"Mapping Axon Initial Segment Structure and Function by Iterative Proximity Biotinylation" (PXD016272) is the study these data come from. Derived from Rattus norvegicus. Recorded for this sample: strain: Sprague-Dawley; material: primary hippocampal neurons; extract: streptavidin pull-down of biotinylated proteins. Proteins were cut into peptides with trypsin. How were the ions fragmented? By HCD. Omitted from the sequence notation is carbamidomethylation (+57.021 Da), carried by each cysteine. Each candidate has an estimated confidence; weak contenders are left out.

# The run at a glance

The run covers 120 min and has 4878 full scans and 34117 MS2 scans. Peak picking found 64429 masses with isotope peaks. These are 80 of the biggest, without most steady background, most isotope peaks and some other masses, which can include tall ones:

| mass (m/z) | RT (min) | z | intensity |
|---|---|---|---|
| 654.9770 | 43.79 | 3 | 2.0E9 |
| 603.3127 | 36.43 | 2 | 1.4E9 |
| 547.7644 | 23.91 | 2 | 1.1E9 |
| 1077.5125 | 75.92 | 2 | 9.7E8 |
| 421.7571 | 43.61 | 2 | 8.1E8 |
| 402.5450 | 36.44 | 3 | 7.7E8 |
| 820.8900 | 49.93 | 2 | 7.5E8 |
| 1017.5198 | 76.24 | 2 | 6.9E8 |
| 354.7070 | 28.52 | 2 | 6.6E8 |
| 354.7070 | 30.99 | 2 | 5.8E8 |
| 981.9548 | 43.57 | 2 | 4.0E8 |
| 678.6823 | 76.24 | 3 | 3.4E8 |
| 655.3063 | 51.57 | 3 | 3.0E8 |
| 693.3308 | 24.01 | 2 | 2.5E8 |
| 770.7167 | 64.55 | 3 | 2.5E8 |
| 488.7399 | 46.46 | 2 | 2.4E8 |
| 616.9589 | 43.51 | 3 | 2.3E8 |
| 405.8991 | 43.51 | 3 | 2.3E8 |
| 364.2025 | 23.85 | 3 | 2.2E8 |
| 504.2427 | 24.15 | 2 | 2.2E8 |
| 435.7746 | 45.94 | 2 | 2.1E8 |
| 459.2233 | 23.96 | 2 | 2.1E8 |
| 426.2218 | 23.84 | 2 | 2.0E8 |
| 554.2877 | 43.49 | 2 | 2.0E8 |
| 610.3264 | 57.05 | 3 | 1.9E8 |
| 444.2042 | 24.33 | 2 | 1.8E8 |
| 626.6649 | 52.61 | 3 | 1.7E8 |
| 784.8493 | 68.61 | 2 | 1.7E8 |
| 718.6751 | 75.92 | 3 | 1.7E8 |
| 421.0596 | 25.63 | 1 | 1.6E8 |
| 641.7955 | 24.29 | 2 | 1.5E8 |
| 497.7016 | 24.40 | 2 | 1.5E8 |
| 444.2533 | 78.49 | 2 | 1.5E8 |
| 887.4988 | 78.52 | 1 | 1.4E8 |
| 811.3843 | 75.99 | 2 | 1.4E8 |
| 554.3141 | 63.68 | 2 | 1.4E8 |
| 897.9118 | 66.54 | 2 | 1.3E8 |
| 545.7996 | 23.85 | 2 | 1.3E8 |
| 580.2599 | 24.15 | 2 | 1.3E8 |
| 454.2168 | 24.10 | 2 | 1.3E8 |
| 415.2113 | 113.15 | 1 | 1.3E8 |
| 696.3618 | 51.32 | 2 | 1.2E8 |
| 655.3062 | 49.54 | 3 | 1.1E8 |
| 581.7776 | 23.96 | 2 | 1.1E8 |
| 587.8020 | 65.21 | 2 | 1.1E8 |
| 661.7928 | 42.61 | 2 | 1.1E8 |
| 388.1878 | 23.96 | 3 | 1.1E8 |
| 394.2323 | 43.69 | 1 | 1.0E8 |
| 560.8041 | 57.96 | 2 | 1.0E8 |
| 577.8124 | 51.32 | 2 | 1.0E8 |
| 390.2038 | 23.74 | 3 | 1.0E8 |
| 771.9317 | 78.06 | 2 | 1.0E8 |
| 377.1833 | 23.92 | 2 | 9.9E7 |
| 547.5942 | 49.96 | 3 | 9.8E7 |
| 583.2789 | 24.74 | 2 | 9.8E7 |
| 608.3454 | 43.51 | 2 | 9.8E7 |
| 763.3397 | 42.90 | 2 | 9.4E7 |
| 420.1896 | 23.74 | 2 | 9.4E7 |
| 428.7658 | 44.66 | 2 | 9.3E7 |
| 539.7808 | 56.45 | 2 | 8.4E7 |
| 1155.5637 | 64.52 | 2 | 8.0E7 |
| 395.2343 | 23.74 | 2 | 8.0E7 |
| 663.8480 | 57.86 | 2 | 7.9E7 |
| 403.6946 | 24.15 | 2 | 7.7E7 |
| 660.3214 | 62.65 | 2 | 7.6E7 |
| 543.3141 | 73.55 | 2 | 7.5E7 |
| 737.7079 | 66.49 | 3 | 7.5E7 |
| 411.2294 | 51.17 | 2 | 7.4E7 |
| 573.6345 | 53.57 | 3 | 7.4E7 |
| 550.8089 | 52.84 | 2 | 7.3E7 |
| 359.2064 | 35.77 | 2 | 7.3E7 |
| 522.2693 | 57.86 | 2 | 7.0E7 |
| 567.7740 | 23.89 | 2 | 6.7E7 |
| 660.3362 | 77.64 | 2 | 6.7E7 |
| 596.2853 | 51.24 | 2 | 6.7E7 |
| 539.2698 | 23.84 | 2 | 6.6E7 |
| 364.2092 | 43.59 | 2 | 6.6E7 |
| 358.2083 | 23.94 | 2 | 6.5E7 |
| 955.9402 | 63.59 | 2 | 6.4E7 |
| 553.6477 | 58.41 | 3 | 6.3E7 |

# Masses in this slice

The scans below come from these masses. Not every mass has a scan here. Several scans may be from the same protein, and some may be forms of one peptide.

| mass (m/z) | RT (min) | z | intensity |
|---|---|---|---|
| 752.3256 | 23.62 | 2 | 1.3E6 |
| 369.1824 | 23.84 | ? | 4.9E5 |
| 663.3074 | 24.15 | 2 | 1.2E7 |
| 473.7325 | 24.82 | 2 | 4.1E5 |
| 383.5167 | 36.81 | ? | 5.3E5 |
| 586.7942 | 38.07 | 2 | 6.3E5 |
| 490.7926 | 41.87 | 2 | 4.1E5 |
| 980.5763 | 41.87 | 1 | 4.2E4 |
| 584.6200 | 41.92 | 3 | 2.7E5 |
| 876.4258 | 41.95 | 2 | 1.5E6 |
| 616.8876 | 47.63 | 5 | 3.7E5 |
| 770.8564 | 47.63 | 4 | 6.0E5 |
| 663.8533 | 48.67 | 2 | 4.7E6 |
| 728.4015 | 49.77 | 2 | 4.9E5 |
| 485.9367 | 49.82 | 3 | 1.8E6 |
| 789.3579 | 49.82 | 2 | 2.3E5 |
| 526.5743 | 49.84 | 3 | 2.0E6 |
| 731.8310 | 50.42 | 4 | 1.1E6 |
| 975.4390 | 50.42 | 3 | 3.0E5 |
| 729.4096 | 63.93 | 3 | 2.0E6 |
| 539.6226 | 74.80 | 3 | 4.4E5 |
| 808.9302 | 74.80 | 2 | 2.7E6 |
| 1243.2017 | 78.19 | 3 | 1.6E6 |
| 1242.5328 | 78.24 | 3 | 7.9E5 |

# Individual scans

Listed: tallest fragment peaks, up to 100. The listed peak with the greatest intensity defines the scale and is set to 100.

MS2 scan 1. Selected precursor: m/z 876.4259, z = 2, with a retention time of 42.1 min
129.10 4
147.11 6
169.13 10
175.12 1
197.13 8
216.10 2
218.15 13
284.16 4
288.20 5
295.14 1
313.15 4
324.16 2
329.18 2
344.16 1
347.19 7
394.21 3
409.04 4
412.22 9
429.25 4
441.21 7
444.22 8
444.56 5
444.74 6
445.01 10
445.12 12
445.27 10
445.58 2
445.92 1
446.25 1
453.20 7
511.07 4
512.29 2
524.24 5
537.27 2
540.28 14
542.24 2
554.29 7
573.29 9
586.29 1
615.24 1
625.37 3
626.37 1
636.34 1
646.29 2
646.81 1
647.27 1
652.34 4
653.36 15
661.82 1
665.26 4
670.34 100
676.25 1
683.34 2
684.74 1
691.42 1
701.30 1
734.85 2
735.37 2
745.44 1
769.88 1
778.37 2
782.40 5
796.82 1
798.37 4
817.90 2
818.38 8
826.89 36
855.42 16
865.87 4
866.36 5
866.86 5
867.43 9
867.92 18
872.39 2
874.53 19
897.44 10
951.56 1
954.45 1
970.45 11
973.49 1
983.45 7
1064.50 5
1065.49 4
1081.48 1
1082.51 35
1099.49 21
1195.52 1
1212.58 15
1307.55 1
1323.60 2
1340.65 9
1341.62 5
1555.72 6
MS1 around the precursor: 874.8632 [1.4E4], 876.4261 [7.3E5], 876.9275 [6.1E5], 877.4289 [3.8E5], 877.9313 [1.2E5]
Top candidate: VPSQQIEDGQPPEEAK
Probability: 99%
Fragment matches: {"129.10": "y1-H2O", "147.11": "y1", "169.13": "a2", "197.13": "b2", "216.10": "int. SQ", "218.15": "y2", "284.16": "b3", "295.14": "int. PSQ-H2O", "313.15": "int. PSQ", "324.16": "int. PPE", "329.18": "y3-H2O", "344.16": "int. SQQ", "347.19": "y3", "394.21": "b4-H2O", "412.22": "b4", "441.21": "int. PSQQ", "453.20": "int. PPEE", "512.29": "a5", "524.24": "int. PPEEA", "540.28": "b5", "554.29": "int. PSQQI", "573.29": "y5", "636.34": "b6-NH3", "652.34": "y6-H2O", "653.36": "b6", "661.82": "y12-H2O++", "670.34": "y6", "683.34": "int. PSQQIE", "734.85": "y13++", "778.37": "y14++", "782.40": "b7", "817.90": "y15-H2O++", "818.38": "y15-NH3++", "826.89": "y15++", "855.42": "y8", "867.43": "precursor-H2O++", "867.92": "precursor-NH3++", "897.44": "b8", "954.45": "b9", "970.45": "y9", "1064.50": "b10-H2O", "1065.49": "b10-NH3", "1081.48": "y10-H2O", "1082.51": "b10", "1099.49": "y10", "1212.58": "y11", "1323.60": "y12-NH3", "1340.65": "y12", "1555.72": "y14"}

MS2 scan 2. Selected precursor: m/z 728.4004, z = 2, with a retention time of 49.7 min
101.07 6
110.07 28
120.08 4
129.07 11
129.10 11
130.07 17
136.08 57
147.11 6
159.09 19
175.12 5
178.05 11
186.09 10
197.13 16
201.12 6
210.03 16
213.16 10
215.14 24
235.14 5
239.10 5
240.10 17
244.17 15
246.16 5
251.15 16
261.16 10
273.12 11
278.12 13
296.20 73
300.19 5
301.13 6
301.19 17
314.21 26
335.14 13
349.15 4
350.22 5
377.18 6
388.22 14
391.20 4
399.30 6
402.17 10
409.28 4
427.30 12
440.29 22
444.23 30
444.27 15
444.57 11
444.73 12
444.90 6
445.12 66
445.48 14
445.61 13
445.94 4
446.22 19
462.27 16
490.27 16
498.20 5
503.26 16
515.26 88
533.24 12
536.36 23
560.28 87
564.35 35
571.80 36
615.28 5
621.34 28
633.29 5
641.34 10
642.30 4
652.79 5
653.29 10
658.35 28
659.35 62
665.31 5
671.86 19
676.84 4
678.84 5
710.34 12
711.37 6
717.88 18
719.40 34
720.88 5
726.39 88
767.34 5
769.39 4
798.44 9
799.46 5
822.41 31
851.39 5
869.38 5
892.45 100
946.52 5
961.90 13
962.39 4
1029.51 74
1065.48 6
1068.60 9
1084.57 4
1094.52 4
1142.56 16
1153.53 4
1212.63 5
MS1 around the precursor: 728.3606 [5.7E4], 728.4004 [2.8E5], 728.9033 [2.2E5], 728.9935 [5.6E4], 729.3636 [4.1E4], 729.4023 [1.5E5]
Top candidate: LTVLHYAGNVSGPK
Probability: 99%
Fragment matches: {"101.07": "int. AG-CO", "110.07": "immonium H", "129.07": "int. AG", "129.10": "y1-H2O", "136.08": "immonium Y", "147.11": "y1", "197.13": "b2-H2O", "201.12": "int. TV", "213.16": "int. VL", "215.14": "b2", "244.17": "y2", "251.15": "int. LH", "296.20": "b3-H2O", "301.13": "int. HY", "301.19": "y3", "314.21": "b3", "350.22": "int. VLH", "388.22": "y4", "399.30": "a4", "409.28": "b4-H2O", "427.30": "b4", "515.26": "y10++", "536.36": "a5", "564.35": "b5", "571.80": "y11++", "621.34": "y12++", "658.35": "y7", "671.86": "y13++", "711.37": "y8-H2O", "719.40": "precursor-H2O++", "798.44": "b7", "892.45": "y9", "1029.51": "y10", "1068.60": "b10", "1212.63": "b12"}

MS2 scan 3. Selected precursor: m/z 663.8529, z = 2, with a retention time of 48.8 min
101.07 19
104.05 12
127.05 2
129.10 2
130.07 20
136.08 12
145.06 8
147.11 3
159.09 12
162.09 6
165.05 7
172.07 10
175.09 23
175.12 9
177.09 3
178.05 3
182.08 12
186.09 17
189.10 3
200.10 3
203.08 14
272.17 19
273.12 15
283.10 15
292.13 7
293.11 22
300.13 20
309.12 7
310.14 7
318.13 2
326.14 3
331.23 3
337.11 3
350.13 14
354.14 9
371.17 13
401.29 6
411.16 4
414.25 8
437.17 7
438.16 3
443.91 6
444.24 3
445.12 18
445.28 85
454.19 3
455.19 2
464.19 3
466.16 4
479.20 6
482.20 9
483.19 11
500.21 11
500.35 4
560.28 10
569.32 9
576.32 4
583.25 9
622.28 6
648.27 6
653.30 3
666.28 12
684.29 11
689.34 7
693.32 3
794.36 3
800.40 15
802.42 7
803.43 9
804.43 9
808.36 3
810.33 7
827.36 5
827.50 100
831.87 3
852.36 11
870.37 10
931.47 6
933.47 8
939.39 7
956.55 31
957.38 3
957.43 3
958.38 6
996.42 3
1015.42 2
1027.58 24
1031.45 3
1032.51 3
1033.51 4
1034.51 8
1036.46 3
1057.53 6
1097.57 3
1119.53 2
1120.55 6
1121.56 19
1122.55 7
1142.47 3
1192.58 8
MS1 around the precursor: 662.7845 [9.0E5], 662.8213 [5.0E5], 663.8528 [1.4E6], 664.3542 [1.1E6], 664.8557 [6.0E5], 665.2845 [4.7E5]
Top candidate: GNQAEPTEVIIR
Probability: 99%
Fragment matches: {"101.07": "immonium Q", "172.07": "b2", "175.12": "y1", "283.10": "b3-NH3", "300.13": "b3", "354.14": "b4-NH3", "371.17": "b4", "401.29": "y3", "414.25": "y7++", "482.20": "b5-H2O", "483.19": "b5-NH3", "500.21": "b5", "500.35": "y4", "569.32": "y10-H2O++", "810.33": "b8-NH3", "827.36": "b8", "827.50": "y7", "956.55": "y8", "1027.58": "y9"}

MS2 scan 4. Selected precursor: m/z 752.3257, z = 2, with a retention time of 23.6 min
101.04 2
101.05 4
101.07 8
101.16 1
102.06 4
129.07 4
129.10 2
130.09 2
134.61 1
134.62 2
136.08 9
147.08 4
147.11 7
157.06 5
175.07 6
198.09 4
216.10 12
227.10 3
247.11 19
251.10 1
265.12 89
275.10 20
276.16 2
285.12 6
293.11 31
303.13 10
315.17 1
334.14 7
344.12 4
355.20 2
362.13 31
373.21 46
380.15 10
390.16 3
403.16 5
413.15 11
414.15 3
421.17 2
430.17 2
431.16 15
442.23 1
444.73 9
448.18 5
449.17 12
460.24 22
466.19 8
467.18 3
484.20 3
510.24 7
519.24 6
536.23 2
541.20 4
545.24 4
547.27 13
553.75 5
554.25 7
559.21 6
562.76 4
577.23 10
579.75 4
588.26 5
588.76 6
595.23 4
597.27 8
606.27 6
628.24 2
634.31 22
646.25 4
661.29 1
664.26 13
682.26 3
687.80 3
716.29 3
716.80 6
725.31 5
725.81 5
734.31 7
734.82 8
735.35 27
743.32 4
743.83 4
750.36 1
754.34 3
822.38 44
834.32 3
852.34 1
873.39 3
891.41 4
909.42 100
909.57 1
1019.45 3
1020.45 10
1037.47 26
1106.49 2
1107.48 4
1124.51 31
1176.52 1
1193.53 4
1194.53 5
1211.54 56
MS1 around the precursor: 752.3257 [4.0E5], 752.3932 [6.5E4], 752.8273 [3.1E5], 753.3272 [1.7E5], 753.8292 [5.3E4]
Top candidate: EYSSQSSTSSSPEK
Probability: 99%
Fragment matches: {"101.07": "immonium Q", "102.06": "a1", "129.10": "y1-H2O", "130.09": "y1-NH3", "136.08": "immonium Y", "147.08": "int. SS-CO", "147.11": "y1", "157.06": "int. SS-H2O", "175.07": "int. SS", "198.09": "int. SQ-H2O", "216.10": "int. SQ", "227.10": "int. PE", "251.10": "int. YS", "265.12": "a2", "275.10": "b2-H2O", "276.16": "y2", "285.12": "int. SSQ-H2O", "293.11": "b2", "303.13": "int. SSQ", "355.20": "y3-H2O", "362.13": "b3-H2O", "373.21": "y3", "380.15": "b3", "390.16": "int. SSQS", "442.23": "y4-H2O", "449.17": "b4-H2O", "460.24": "y4", "466.19": "int. YSSQ", "510.24": "y10-H2O++", "519.24": "y10++", "547.27": "y5", "553.75": "y11-H2O++", "554.25": "y11-NH3++", "562.76": "y11++", "577.23": "b5-H2O", "595.23": "b5", "597.27": "y12-H2O++", "606.27": "y12++", "634.31": "y6", "664.26": "b6-H2O", "682.26": "b6", "687.80": "y13++", "735.35": "y7", "743.32": "precursor-H2O++", "822.38": "y8", "852.34": "b8-H2O", "891.41": "y9-H2O", "909.42": "y9", "1020.45": "y10-NH3", "1037.47": "y10", "1107.48": "y11-NH3", "1124.51": "y11", "1193.53": "y12-H2O", "1194.53": "y12-H2O M+1", "1211.54": "y12"}

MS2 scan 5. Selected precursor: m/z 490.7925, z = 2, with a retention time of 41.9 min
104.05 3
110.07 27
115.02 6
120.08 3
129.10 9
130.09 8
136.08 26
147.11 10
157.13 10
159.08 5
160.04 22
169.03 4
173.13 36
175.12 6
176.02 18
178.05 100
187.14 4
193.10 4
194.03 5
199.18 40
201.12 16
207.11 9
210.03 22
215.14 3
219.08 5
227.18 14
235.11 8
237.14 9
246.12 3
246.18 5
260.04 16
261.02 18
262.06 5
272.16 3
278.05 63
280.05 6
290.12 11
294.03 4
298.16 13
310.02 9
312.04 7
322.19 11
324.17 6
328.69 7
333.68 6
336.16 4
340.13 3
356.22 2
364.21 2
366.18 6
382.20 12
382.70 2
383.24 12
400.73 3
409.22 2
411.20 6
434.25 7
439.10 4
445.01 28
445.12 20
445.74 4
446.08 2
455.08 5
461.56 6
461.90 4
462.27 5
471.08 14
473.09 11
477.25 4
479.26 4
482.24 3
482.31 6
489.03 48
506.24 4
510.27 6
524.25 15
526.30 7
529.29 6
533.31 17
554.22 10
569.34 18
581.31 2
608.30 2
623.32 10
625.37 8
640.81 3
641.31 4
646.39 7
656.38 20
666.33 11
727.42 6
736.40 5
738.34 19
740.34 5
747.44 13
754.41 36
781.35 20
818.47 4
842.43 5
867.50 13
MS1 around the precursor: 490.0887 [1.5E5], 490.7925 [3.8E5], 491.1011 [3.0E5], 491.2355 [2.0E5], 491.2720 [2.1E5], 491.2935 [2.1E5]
Top candidate: IIEVHIEK
Probability: 99%
Fragment matches: {"110.07": "immonium H", "129.10": "y1-H2O", "130.09": "y1-NH3", "147.11": "y1", "199.18": "a2", "227.18": "b2", "356.22": "b3", "434.25": "y7++", "526.30": "y4", "625.37": "y5", "736.40": "y6-H2O", "754.41": "y6", "867.50": "y7"}

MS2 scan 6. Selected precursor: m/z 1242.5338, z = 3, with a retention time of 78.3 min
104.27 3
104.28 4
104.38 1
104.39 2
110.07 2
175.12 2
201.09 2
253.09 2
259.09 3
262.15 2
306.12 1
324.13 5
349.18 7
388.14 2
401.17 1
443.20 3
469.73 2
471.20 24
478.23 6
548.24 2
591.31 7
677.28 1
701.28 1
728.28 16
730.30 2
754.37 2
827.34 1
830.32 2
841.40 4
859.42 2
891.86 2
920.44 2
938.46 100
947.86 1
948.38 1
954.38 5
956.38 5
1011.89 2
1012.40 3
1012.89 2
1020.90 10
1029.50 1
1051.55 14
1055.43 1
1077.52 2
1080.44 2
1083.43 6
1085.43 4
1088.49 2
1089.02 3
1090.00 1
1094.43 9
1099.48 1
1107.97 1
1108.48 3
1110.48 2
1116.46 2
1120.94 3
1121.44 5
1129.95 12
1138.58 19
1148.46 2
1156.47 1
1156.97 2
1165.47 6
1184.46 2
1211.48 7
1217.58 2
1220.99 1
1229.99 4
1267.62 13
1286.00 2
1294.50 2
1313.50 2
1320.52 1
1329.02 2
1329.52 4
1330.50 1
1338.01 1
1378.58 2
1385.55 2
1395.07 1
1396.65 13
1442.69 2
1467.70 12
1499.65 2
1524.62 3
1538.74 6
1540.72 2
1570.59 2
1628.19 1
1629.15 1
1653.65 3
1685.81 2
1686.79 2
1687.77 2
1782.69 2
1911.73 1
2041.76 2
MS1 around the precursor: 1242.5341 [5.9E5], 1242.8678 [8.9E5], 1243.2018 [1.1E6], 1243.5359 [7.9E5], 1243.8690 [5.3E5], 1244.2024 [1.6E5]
Top candidate: HDAFPCPEEQGQQEEEEFAAEESLPSYLESSR
Probability: 99%
Fragment matches: {"110.07": "immonium H", "175.12": "y1", "201.09": "int. AE", "253.09": "b2", "259.09": "int. EE", "262.15": "y2", "306.12": "b3-H2O", "324.13": "b3", "349.18": "y3", "401.17": "int. AAEE", "443.20": "a4", "469.73": "y8++", "471.20": "b4", "478.23": "y4", "591.31": "y5", "728.28": "b6", "754.37": "y6", "827.34": "b14++", "841.40": "y7", "891.86": "b15++", "920.44": "y8-H2O", "938.46": "y8", "947.86": "b16-NH3++", "954.38": "b8", "956.38": "b16++", "1011.89": "b17-H2O++", "1012.40": "b17-H2O++ M+1", "1020.90": "b17++", "1051.55": "y9", "1055.43": "a9", "1083.43": "b9", "1085.43": "b18-H2O++", "1094.43": "b18++", "1120.94": "b19-H2O++", "1121.44": "b19-NH3++", "1129.95": "b19++", "1138.58": "y10", "1156.47": "b20-H2O++", "1156.97": "b20-NH3++", "1165.47": "b20++", "1211.48": "b10", "1220.99": "b21-H2O++", "1229.99": "b21++", "1267.62": "y11", "1286.00": "b22-NH3++", "1294.50": "b22++", "1329.02": "b23-H2O++", "1329.52": "b23-NH3++", "1385.55": "b24-H2O++", "1396.65": "y12", "1467.70": "y13", "1499.65": "y26++", "1524.62": "b13", "1538.74": "y14", "1628.19": "y28++", "1653.65": "b14", "1685.81": "y15", "1782.69": "b15", "1911.73": "b16"}

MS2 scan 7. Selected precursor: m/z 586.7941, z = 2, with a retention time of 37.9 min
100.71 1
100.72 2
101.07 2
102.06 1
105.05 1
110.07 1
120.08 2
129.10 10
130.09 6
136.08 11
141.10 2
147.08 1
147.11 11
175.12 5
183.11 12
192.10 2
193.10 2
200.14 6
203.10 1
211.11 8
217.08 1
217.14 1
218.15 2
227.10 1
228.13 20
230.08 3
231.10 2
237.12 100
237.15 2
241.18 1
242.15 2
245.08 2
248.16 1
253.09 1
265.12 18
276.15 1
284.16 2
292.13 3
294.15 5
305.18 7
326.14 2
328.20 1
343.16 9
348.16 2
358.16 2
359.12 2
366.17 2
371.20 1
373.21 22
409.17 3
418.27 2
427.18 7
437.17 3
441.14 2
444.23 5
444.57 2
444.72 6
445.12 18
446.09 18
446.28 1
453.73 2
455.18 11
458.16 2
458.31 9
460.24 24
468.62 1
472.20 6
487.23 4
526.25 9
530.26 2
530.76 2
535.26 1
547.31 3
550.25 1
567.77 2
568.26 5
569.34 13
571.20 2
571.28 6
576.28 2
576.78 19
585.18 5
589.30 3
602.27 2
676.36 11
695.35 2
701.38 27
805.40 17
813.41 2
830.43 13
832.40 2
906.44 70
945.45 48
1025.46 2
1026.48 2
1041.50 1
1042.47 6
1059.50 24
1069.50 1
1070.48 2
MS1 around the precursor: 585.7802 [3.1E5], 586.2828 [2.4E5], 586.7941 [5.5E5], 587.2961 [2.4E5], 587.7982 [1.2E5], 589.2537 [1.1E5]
Top candidate: LNDELQSPEK
Probability: 99%
Fragment matches: {"101.07": "immonium Q", "102.06": "immonium E", "129.10": "y1-H2O", "130.09": "y1-NH3", "147.11": "y1", "200.14": "a2", "211.11": "b2-NH3", "228.13": "b2", "276.15": "y2", "326.14": "b3-NH3", "343.16": "b3", "358.16": "int. DEL", "359.12": "int. NDE", "373.21": "y3", "455.18": "b4-NH3", "460.24": "y4", "472.20": "b4", "530.26": "y9++", "530.76": "y9++ M+1", "568.26": "b5-NH3", "571.28": "y5-NH3", "701.38": "y6", "830.43": "y7", "945.45": "y8", "1026.48": "b9", "1041.50": "y9-H2O", "1042.47": "y9-NH3", "1059.50": "y9"}

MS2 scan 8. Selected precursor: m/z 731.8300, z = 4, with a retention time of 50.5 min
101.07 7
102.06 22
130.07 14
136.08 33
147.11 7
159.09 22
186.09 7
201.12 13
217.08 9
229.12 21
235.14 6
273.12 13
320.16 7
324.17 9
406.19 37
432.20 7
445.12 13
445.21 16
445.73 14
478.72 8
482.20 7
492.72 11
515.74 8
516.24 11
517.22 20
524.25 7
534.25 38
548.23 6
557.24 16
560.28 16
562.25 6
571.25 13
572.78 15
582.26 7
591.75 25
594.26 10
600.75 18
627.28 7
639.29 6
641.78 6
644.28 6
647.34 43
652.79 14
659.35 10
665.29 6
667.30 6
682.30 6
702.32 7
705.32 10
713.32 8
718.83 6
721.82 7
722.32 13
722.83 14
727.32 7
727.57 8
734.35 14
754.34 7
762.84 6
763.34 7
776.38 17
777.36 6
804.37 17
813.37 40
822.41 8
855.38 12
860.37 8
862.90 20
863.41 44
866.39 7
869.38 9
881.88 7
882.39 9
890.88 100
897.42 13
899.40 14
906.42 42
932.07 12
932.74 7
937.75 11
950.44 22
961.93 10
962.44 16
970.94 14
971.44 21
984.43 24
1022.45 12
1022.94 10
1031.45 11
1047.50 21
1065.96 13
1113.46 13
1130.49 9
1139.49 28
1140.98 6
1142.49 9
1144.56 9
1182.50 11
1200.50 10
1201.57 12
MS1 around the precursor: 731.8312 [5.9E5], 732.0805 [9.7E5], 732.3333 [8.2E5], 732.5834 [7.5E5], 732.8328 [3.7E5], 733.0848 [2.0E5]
Top candidate: LDVSHSDTEESVTDHAGPPSSELQGSDK
Probability: 99%
Fragment matches: {"101.07": "immonium Q", "102.06": "immonium E", "147.11": "y1", "186.09": "int. QG", "201.12": "a2", "217.08": "int. DT", "229.12": "b2", "273.12": "int. QGS", "320.16": "b6++", "324.17": "y6++", "406.19": "y4", "432.20": "y8++", "492.72": "b9++", "515.74": "y10-NH3++", "516.24": "y5-H2O", "517.22": "y5-NH3", "524.25": "y10++", "534.25": "y5", "548.23": "b10-H2O++", "557.24": "b10++", "572.78": "y11++", "591.75": "b11-H2O++", "594.26": "b17+++", "600.75": "b11++", "647.34": "y6", "727.57": "precursor-NH3++++", "754.34": "b7", "762.84": "y15++", "763.34": "y15++ M+1", "776.38": "y7", "804.37": "y16-H2O++", "813.37": "y16++", "855.38": "b8", "862.90": "y17++", "863.41": "y8", "866.39": "y25+++", "881.88": "b17-H2O++", "890.88": "b17++", "897.42": "y18-H2O++", "899.40": "y26+++", "906.42": "y18++", "937.75": "y27+++", "950.44": "y9", "962.44": "y19-NH3++", "970.94": "y19++", "971.44": "y19++ M+1", "984.43": "b9", "1022.45": "b20-H2O++", "1031.45": "b20++", "1047.50": "y10", "1065.96": "b21-H2O++", "1113.46": "b10", "1130.49": "b22-H2O++", "1139.49": "b22++", "1144.56": "y11", "1182.50": "b11-H2O", "1200.50": "b11", "1201.57": "y12"}

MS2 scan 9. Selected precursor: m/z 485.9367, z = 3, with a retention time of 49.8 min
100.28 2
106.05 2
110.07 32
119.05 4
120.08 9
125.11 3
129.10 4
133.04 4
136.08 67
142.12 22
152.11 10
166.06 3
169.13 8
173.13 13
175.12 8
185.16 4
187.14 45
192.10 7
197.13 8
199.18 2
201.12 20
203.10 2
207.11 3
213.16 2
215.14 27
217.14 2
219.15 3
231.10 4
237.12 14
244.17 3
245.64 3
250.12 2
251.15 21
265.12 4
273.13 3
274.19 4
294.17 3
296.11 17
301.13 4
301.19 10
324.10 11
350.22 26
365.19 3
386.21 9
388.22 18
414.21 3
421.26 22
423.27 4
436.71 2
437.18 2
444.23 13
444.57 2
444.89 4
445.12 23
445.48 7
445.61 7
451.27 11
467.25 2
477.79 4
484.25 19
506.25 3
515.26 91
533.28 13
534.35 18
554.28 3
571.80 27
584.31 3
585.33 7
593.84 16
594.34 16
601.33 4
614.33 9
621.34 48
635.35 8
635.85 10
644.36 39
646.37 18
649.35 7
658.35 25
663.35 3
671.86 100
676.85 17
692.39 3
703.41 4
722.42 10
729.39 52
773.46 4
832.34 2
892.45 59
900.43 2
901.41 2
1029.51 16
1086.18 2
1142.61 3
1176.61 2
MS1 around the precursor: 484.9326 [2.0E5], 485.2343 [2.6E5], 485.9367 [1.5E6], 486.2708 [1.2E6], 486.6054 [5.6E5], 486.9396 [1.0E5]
The same neutral mass as scan 2, at another charge and at about the same time. The peaks in common include scan 2's y4, y7, y9, y10, y10++, y11++, y12++ and y13++.
Top candidate: LTVLHYAGNVSGPK
Probability: 99%
Fragment matches: {"110.07": "immonium H", "129.10": "y1-H2O", "136.08": "immonium Y", "173.13": "int. TV-CO", "185.16": "int. VL-CO", "187.14": "a2", "197.13": "b2-H2O", "201.12": "int. TV", "213.16": "int. VL", "215.14": "b2", "244.17": "y2", "251.15": "int. LH", "273.13": "int. HY-CO", "301.13": "int. HY", "301.19": "y3", "350.22": "int. VLH", "388.22": "y4", "414.21": "int. LHY", "451.27": "int. TVLH", "506.25": "y10-H2O++", "515.26": "y10++", "571.80": "y11++", "601.33": "y6", "621.34": "y12++", "658.35": "y7", "663.35": "y13-NH3++", "671.86": "y13++", "729.39": "y8", "892.45": "y9", "1029.51": "y10"}

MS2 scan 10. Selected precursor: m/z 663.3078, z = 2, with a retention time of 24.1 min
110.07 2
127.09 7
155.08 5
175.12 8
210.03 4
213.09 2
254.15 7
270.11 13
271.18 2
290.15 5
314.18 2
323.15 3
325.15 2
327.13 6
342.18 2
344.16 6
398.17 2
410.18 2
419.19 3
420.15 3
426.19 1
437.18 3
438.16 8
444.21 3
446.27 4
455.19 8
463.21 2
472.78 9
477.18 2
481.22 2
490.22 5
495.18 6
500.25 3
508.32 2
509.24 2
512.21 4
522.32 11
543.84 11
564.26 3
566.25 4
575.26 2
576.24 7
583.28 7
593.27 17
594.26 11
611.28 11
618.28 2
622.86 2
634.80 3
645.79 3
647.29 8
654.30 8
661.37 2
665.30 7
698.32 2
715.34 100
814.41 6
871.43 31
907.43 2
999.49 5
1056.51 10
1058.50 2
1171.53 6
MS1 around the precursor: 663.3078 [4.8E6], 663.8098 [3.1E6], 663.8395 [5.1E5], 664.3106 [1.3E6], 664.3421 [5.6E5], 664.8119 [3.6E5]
Top candidate: GPDGQGVPQAEDR
Probability: 99%
Fragment matches: {"127.09": "a2", "155.08": "b2", "175.12": "y1", "213.09": "int. PD", "254.15": "int. GVP", "270.11": "b3", "290.15": "y2", "327.13": "b4", "342.18": "int. GQGV", "398.17": "int. PDGQ", "419.19": "y3", "437.18": "b5-H2O", "438.16": "b5-NH3", "455.19": "b5", "490.22": "y4", "495.18": "b6-NH3", "500.25": "y9++", "512.21": "b6", "583.28": "a7", "593.27": "b7-H2O", "611.28": "b7", "618.28": "y5", "634.80": "y12++", "654.30": "precursor-H2O++", "698.32": "y6-NH3", "715.34": "y6", "814.41": "y7", "871.43": "y8", "907.43": "b10", "999.49": "y9", "1056.51": "y10", "1171.53": "y11"}

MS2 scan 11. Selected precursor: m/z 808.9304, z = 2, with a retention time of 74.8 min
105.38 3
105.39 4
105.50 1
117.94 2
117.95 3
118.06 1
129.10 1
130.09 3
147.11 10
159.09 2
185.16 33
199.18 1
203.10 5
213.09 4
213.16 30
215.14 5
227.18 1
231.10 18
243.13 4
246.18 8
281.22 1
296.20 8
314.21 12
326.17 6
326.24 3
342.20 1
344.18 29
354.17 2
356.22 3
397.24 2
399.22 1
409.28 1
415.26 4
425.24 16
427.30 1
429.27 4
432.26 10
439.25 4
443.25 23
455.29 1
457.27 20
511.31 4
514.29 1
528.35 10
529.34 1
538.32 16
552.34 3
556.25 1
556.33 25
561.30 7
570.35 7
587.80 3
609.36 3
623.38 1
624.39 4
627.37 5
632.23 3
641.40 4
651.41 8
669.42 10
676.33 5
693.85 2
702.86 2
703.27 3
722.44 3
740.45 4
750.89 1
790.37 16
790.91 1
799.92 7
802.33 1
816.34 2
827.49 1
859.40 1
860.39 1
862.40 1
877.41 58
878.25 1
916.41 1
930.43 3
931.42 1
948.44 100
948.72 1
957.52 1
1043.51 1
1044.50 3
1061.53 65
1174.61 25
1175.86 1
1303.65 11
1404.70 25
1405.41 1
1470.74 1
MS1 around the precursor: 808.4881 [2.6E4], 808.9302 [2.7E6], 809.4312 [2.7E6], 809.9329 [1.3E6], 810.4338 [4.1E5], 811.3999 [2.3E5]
Top candidate: VLTELLASNDEWVK
Probability: 99%
Fragment matches: {"129.10": "y1-H2O", "130.09": "y1-NH3", "147.11": "y1", "159.09": "immonium W", "185.16": "a2", "199.18": "int. LL-CO", "203.10": "int. TE-CO", "213.09": "int. TE-H2O", "213.16": "b2", "215.14": "int. LT", "227.18": "int. LL", "231.10": "int. TE", "243.13": "int. EL", "246.18": "y2", "296.20": "b3-H2O", "314.21": "b3", "326.17": "int. LTE-H2O", "344.18": "int. LTE", "356.22": "int. ELL", "415.26": "a4", "425.24": "b4-H2O", "432.26": "y3", "443.25": "b4", "457.27": "int. LTEL", "538.32": "b5-H2O", "556.33": "b5", "561.30": "y4", "587.80": "y10++", "651.41": "b6-H2O", "669.42": "b6", "676.33": "y5", "693.85": "y12-H2O++", "702.86": "y12++", "722.44": "b7-H2O", "740.45": "b7", "750.89": "y13-NH3++", "790.37": "y6", "799.92": "precursor-H2O++", "827.49": "b8", "859.40": "y7-H2O", "877.41": "y7", "930.43": "y8-H2O", "931.42": "y8-NH3", "948.44": "y8", "1043.51": "y9-H2O", "1044.50": "y9-NH3", "1061.53": "y9", "1174.61": "y10", "1303.65": "y11", "1404.70": "y12", "1470.74": "b13"}

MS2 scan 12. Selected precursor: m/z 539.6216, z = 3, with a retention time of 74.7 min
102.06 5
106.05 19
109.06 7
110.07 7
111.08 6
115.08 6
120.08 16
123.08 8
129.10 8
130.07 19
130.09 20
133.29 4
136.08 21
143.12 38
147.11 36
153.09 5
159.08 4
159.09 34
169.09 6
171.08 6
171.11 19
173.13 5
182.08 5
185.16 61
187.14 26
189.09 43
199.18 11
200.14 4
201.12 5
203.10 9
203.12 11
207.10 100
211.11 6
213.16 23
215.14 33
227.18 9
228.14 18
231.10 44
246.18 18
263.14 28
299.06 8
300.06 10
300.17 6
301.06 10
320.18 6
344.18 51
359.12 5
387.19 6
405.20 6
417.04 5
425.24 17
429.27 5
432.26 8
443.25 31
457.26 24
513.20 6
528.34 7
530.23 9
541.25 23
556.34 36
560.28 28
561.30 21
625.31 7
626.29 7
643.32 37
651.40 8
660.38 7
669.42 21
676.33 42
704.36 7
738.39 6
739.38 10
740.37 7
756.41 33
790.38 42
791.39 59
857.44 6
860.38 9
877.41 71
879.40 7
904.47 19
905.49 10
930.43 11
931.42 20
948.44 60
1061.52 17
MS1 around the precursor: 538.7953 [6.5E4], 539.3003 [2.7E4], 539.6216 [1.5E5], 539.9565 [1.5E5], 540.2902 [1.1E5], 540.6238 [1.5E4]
The same neutral mass as scan 11, in a different charge state and at about the same time. The peaks in common include scan 11's y2, y3, y4, y5, y6, y7, y8 and y9.
Top candidate: VLTELLASNDEWVK
Probability: 99%
Fragment matches: {"102.06": "immonium E", "129.10": "y1-H2O", "130.09": "y1-NH3", "147.11": "y1", "159.08": "int. AS", "159.09": "immonium W", "185.16": "a2", "187.14": "int. LT-CO", "199.18": "int. LL-CO", "203.10": "int. TE-CO", "213.16": "b2", "215.14": "int. LT", "227.18": "int. LL", "231.10": "int. TE", "246.18": "y2", "359.12": "int. NDE", "425.24": "b4-H2O", "432.26": "y3", "443.25": "b4", "457.26": "int. LTEL", "528.34": "a5", "556.34": "b5", "561.30": "y4", "643.32": "y11-H2O++", "651.40": "b6-H2O", "669.42": "b6", "676.33": "y5", "790.38": "y6", "860.38": "y7-NH3", "877.41": "y7", "930.43": "y8-H2O", "931.42": "y8-NH3", "948.44": "y8", "1061.52": "y9"}

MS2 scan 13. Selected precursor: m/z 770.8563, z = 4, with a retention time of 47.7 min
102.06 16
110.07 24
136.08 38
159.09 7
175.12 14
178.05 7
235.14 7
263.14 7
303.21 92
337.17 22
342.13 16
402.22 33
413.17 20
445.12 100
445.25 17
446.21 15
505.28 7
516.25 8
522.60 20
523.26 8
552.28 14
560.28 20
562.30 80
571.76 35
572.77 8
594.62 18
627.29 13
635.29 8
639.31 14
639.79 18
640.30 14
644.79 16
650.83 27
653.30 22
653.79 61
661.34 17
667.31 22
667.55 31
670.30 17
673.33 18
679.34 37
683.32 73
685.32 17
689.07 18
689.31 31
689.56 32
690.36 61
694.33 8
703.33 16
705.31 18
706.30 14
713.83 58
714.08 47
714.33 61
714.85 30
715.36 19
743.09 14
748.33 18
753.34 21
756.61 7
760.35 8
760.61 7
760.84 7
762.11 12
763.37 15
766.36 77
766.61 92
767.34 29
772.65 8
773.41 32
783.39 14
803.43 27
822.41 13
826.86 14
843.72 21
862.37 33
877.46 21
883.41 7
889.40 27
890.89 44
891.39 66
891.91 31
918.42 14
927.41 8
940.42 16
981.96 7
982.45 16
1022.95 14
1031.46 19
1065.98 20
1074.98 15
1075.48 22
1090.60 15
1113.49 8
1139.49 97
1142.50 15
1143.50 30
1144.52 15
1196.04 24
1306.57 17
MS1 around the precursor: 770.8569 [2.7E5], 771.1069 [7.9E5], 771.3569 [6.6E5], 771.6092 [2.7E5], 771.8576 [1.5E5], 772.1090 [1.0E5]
Compared with scan 8, this peptide measures about 156.11 Da heavier. Recurring here: that scan's b17++, b20++ and b22++. Moved by the same mass, divided by the ion's charge: that scan's y1 to 303.21 (y2 here), y4 to 562.30 (y5 here), y5 to 690.36 (y6 here), y6 to 803.43 (y7 here), y6++ to 402.22 (y7++ here).
Top candidate: LDVSHSDTEESVTDHAGPPSSELQGSDKR
Probability: 99%
Fragment matches: {"102.06": "immonium E", "110.07": "immonium H", "175.12": "y1", "303.21": "y2", "337.17": "y6-NH3++", "402.22": "y7++", "505.28": "y4", "522.60": "y15+++", "552.28": "b5", "562.30": "y5", "594.62": "y17+++", "639.31": "b6", "650.83": "y12++", "673.33": "y6-NH3", "679.34": "y13++", "689.07": "y26++++", "689.31": "y26++++ M+1", "689.56": "y26++++ M+2", "690.36": "y6", "713.83": "y27++++", "714.08": "y27++++ M+1", "714.33": "y27++++ M+2", "766.36": "precursor-H2O++++", "766.61": "precursor-NH3++++", "783.39": "y15++", "803.43": "y7", "826.86": "b15++", "843.72": "y24+++", "862.37": "b16++", "889.40": "y25+++", "890.89": "b17++", "891.39": "b17++ M+1", "918.42": "y26+++", "1031.46": "b20++", "1065.98": "b21-H2O++", "1074.98": "b21++", "1075.48": "b21++ M+1", "1113.49": "b10", "1139.49": "b22++", "1196.04": "b23++"}

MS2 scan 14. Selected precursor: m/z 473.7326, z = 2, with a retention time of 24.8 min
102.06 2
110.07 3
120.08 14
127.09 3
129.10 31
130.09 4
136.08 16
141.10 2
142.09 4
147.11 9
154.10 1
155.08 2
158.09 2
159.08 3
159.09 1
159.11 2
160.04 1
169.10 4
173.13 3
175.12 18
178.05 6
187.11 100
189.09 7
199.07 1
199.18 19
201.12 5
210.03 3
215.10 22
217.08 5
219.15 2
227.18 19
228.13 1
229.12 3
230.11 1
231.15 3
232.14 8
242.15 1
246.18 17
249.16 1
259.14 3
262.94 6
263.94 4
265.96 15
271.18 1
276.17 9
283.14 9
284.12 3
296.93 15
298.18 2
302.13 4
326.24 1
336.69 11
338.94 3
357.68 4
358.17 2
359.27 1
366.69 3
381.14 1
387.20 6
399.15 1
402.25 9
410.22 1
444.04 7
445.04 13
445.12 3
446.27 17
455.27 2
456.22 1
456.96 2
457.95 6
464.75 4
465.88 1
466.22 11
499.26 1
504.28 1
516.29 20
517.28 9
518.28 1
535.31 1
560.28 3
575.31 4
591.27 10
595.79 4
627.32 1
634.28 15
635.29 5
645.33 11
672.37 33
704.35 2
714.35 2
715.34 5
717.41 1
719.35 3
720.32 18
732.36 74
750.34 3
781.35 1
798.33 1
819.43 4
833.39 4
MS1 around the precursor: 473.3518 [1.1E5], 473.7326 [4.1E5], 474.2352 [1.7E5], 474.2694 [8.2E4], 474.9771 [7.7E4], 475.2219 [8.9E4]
Top candidate: DVSENGIGR
Probability: 99%
Fragment matches: {"102.06": "immonium E", "158.09": "y1-NH3", "175.12": "y1", "187.11": "a2", "215.10": "b2", "228.13": "int. GIG", "232.14": "y2", "284.12": "b3-H2O", "302.13": "b3", "357.68": "y7-H2O++", "358.17": "y7-NH3++", "366.69": "y7++", "402.25": "y4", "499.26": "y5-NH3", "516.29": "y5", "627.32": "y6-H2O", "645.33": "y6", "714.35": "y7-H2O", "732.36": "y7"}

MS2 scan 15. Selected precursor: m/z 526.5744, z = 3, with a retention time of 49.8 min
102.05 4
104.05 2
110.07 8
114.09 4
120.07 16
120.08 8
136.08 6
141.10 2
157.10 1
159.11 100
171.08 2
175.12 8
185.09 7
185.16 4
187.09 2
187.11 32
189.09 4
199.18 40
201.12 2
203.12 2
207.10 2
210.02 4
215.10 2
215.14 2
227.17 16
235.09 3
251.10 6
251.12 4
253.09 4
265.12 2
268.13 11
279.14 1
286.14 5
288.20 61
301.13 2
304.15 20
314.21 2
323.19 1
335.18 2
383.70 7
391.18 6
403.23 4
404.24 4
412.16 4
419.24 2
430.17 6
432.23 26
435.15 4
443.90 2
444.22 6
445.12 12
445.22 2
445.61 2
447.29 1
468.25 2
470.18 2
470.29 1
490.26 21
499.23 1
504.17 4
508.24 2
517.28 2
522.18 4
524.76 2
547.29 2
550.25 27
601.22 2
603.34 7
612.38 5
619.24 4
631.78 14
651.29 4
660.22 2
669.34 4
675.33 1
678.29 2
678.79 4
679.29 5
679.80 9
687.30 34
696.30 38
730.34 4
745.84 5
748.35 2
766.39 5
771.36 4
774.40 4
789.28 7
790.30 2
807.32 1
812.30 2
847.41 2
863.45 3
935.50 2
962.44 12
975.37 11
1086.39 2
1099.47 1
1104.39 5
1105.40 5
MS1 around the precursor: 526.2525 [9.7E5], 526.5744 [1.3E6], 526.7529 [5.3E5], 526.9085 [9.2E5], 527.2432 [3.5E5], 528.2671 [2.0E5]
Top candidate: SVEYHDDELSDLR
Probability: 99%
Fragment matches: {"102.05": "immonium E", "110.07": "immonium H", "136.08": "immonium Y", "159.11": "a2", "175.12": "y1", "187.11": "b2", "201.12": "int. LS", "253.09": "int. HD", "288.20": "y2", "301.13": "int. YH", "403.23": "y3", "412.16": "int. EYH-H2O", "430.17": "int. EYH", "490.26": "y4", "550.25": "y9++", "603.34": "y5", "631.78": "y10++", "687.30": "y11-H2O++", "696.30": "y11++", "745.84": "y12++", "847.41": "y7", "962.44": "y8", "975.37": "b8"}

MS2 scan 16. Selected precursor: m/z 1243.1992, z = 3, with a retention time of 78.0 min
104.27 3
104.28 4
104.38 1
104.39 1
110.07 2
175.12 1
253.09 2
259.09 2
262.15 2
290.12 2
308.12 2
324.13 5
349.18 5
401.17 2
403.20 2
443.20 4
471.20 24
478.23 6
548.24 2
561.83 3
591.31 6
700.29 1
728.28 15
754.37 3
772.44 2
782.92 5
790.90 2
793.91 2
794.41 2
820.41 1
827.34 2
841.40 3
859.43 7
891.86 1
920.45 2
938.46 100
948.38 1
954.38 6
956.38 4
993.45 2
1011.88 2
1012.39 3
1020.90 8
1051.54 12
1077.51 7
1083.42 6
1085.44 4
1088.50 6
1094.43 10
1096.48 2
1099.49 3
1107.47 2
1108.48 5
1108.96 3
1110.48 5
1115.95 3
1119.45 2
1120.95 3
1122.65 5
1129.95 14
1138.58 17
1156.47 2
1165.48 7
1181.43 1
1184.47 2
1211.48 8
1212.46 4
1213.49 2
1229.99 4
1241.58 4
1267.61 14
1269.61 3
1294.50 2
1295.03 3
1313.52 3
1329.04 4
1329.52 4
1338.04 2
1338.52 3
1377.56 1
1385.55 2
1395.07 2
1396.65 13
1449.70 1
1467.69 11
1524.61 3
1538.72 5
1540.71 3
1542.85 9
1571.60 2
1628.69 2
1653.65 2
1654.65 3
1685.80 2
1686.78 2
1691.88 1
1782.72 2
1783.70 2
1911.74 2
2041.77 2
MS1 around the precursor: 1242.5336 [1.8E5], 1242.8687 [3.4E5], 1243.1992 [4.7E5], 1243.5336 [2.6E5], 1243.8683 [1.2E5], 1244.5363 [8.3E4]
Top candidate: HDAFPCPEEQGQQEEEEFAAEESLPSYLESSR with an M+2 precursor
Probability: 99%
Fragment matches: {"110.07": "immonium H", "175.12": "y1", "253.09": "b2", "259.09": "int. EE", "262.15": "y2", "324.13": "b3", "349.18": "y3", "401.17": "int. AAEE", "443.20": "a4", "471.20": "b4", "478.23": "y4", "591.31": "y5", "700.29": "a6", "728.28": "b6", "754.37": "y6", "827.34": "b14++", "841.40": "y7", "891.86": "b15++", "920.45": "y8-H2O", "938.46": "y8", "954.38": "b8", "956.38": "b16++", "1011.88": "b17-H2O++", "1012.39": "b17-NH3++", "1020.90": "b17++", "1051.54": "y9", "1083.42": "b9", "1085.44": "b18-H2O++", "1094.43": "b18++", "1120.95": "b19-H2O++", "1129.95": "b19++", "1138.58": "y10", "1156.47": "b20-H2O++", "1165.48": "b20++", "1211.48": "b10", "1229.99": "b21++", "1267.61": "y11", "1294.50": "b22++", "1329.04": "b23-H2O++", "1329.52": "b23-NH3++", "1338.04": "b23++", "1385.55": "b24-H2O++", "1396.65": "y12", "1449.70": "y13-H2O", "1467.69": "y13", "1524.61": "b13", "1538.72": "y14", "1653.65": "b14", "1654.65": "b14 M+1", "1685.80": "y15", "1782.72": "b15", "1911.74": "b16"}

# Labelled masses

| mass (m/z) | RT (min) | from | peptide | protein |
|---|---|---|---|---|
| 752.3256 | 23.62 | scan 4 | EYSSQSSTSSSPEK | Ank3 |
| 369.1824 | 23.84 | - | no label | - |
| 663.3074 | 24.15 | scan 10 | GPDGQGVPQAEDR | Ank3 |
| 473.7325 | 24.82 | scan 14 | DVSENGIGR | Ank3 |
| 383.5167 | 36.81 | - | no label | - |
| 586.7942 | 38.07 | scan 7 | LNDELQSPEK | Ank3 |
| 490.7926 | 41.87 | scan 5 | IIEVHIEK | Ank3 |
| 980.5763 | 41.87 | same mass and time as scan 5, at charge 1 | IIEVHIEK | Ank3 |
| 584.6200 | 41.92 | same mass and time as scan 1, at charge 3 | VPSQQIEDGQPPEEAK | Ank3 |
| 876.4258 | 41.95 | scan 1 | VPSQQIEDGQPPEEAK | Ank3 |
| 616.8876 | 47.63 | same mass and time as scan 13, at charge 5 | LDVSHSDTEESVTDHAGPPSSELQGSDKR | Ank3 |
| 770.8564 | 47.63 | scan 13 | LDVSHSDTEESVTDHAGPPSSELQGSDKR | Ank3 |
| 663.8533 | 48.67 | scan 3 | GNQAEPTEVIIR | Ank3 |
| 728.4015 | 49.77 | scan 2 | LTVLHYAGNVSGPK | Ank3 |
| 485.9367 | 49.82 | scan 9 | LTVLHYAGNVSGPK | Ank3 |
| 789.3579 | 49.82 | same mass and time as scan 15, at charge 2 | SVEYHDDELSDLR | Ank3 |
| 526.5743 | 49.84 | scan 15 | SVEYHDDELSDLR | Ank3 |
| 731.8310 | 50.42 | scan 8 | LDVSHSDTEESVTDHAGPPSSELQGSDK | Ank3 |
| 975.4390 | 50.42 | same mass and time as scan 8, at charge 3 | LDVSHSDTEESVTDHAGPPSSELQGSDK | Ank3 |
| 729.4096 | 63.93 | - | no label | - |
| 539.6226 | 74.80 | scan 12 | VLTELLASNDEWVK | Ank3 |
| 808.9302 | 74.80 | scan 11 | VLTELLASNDEWVK | Ank3 |
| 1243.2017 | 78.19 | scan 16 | HDAFPCPEEQGQQEEEEFAAEESLPSYLESSR with an M+2 precursor | Ank3 |
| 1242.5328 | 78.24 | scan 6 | HDAFPCPEEQGQQEEEEFAAEESLPSYLESSR | Ank3 |

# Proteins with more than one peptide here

- Scans 1, 2, 3, 4, 5, 6, 7, 8, 9, 10, 11, 12, 13, 14, 15 and 16: 13 peptides of Ankyrin 3 (Ank3, A0ABK0M8U1). These scans cover residues 2282-2301, 2334-2365, 2399-2411, 2427-2455, 2475-2483, 2493-2506, 2556-2565, 2574-2601, 2606-2618 and 2631-2646 of its 4292 residues.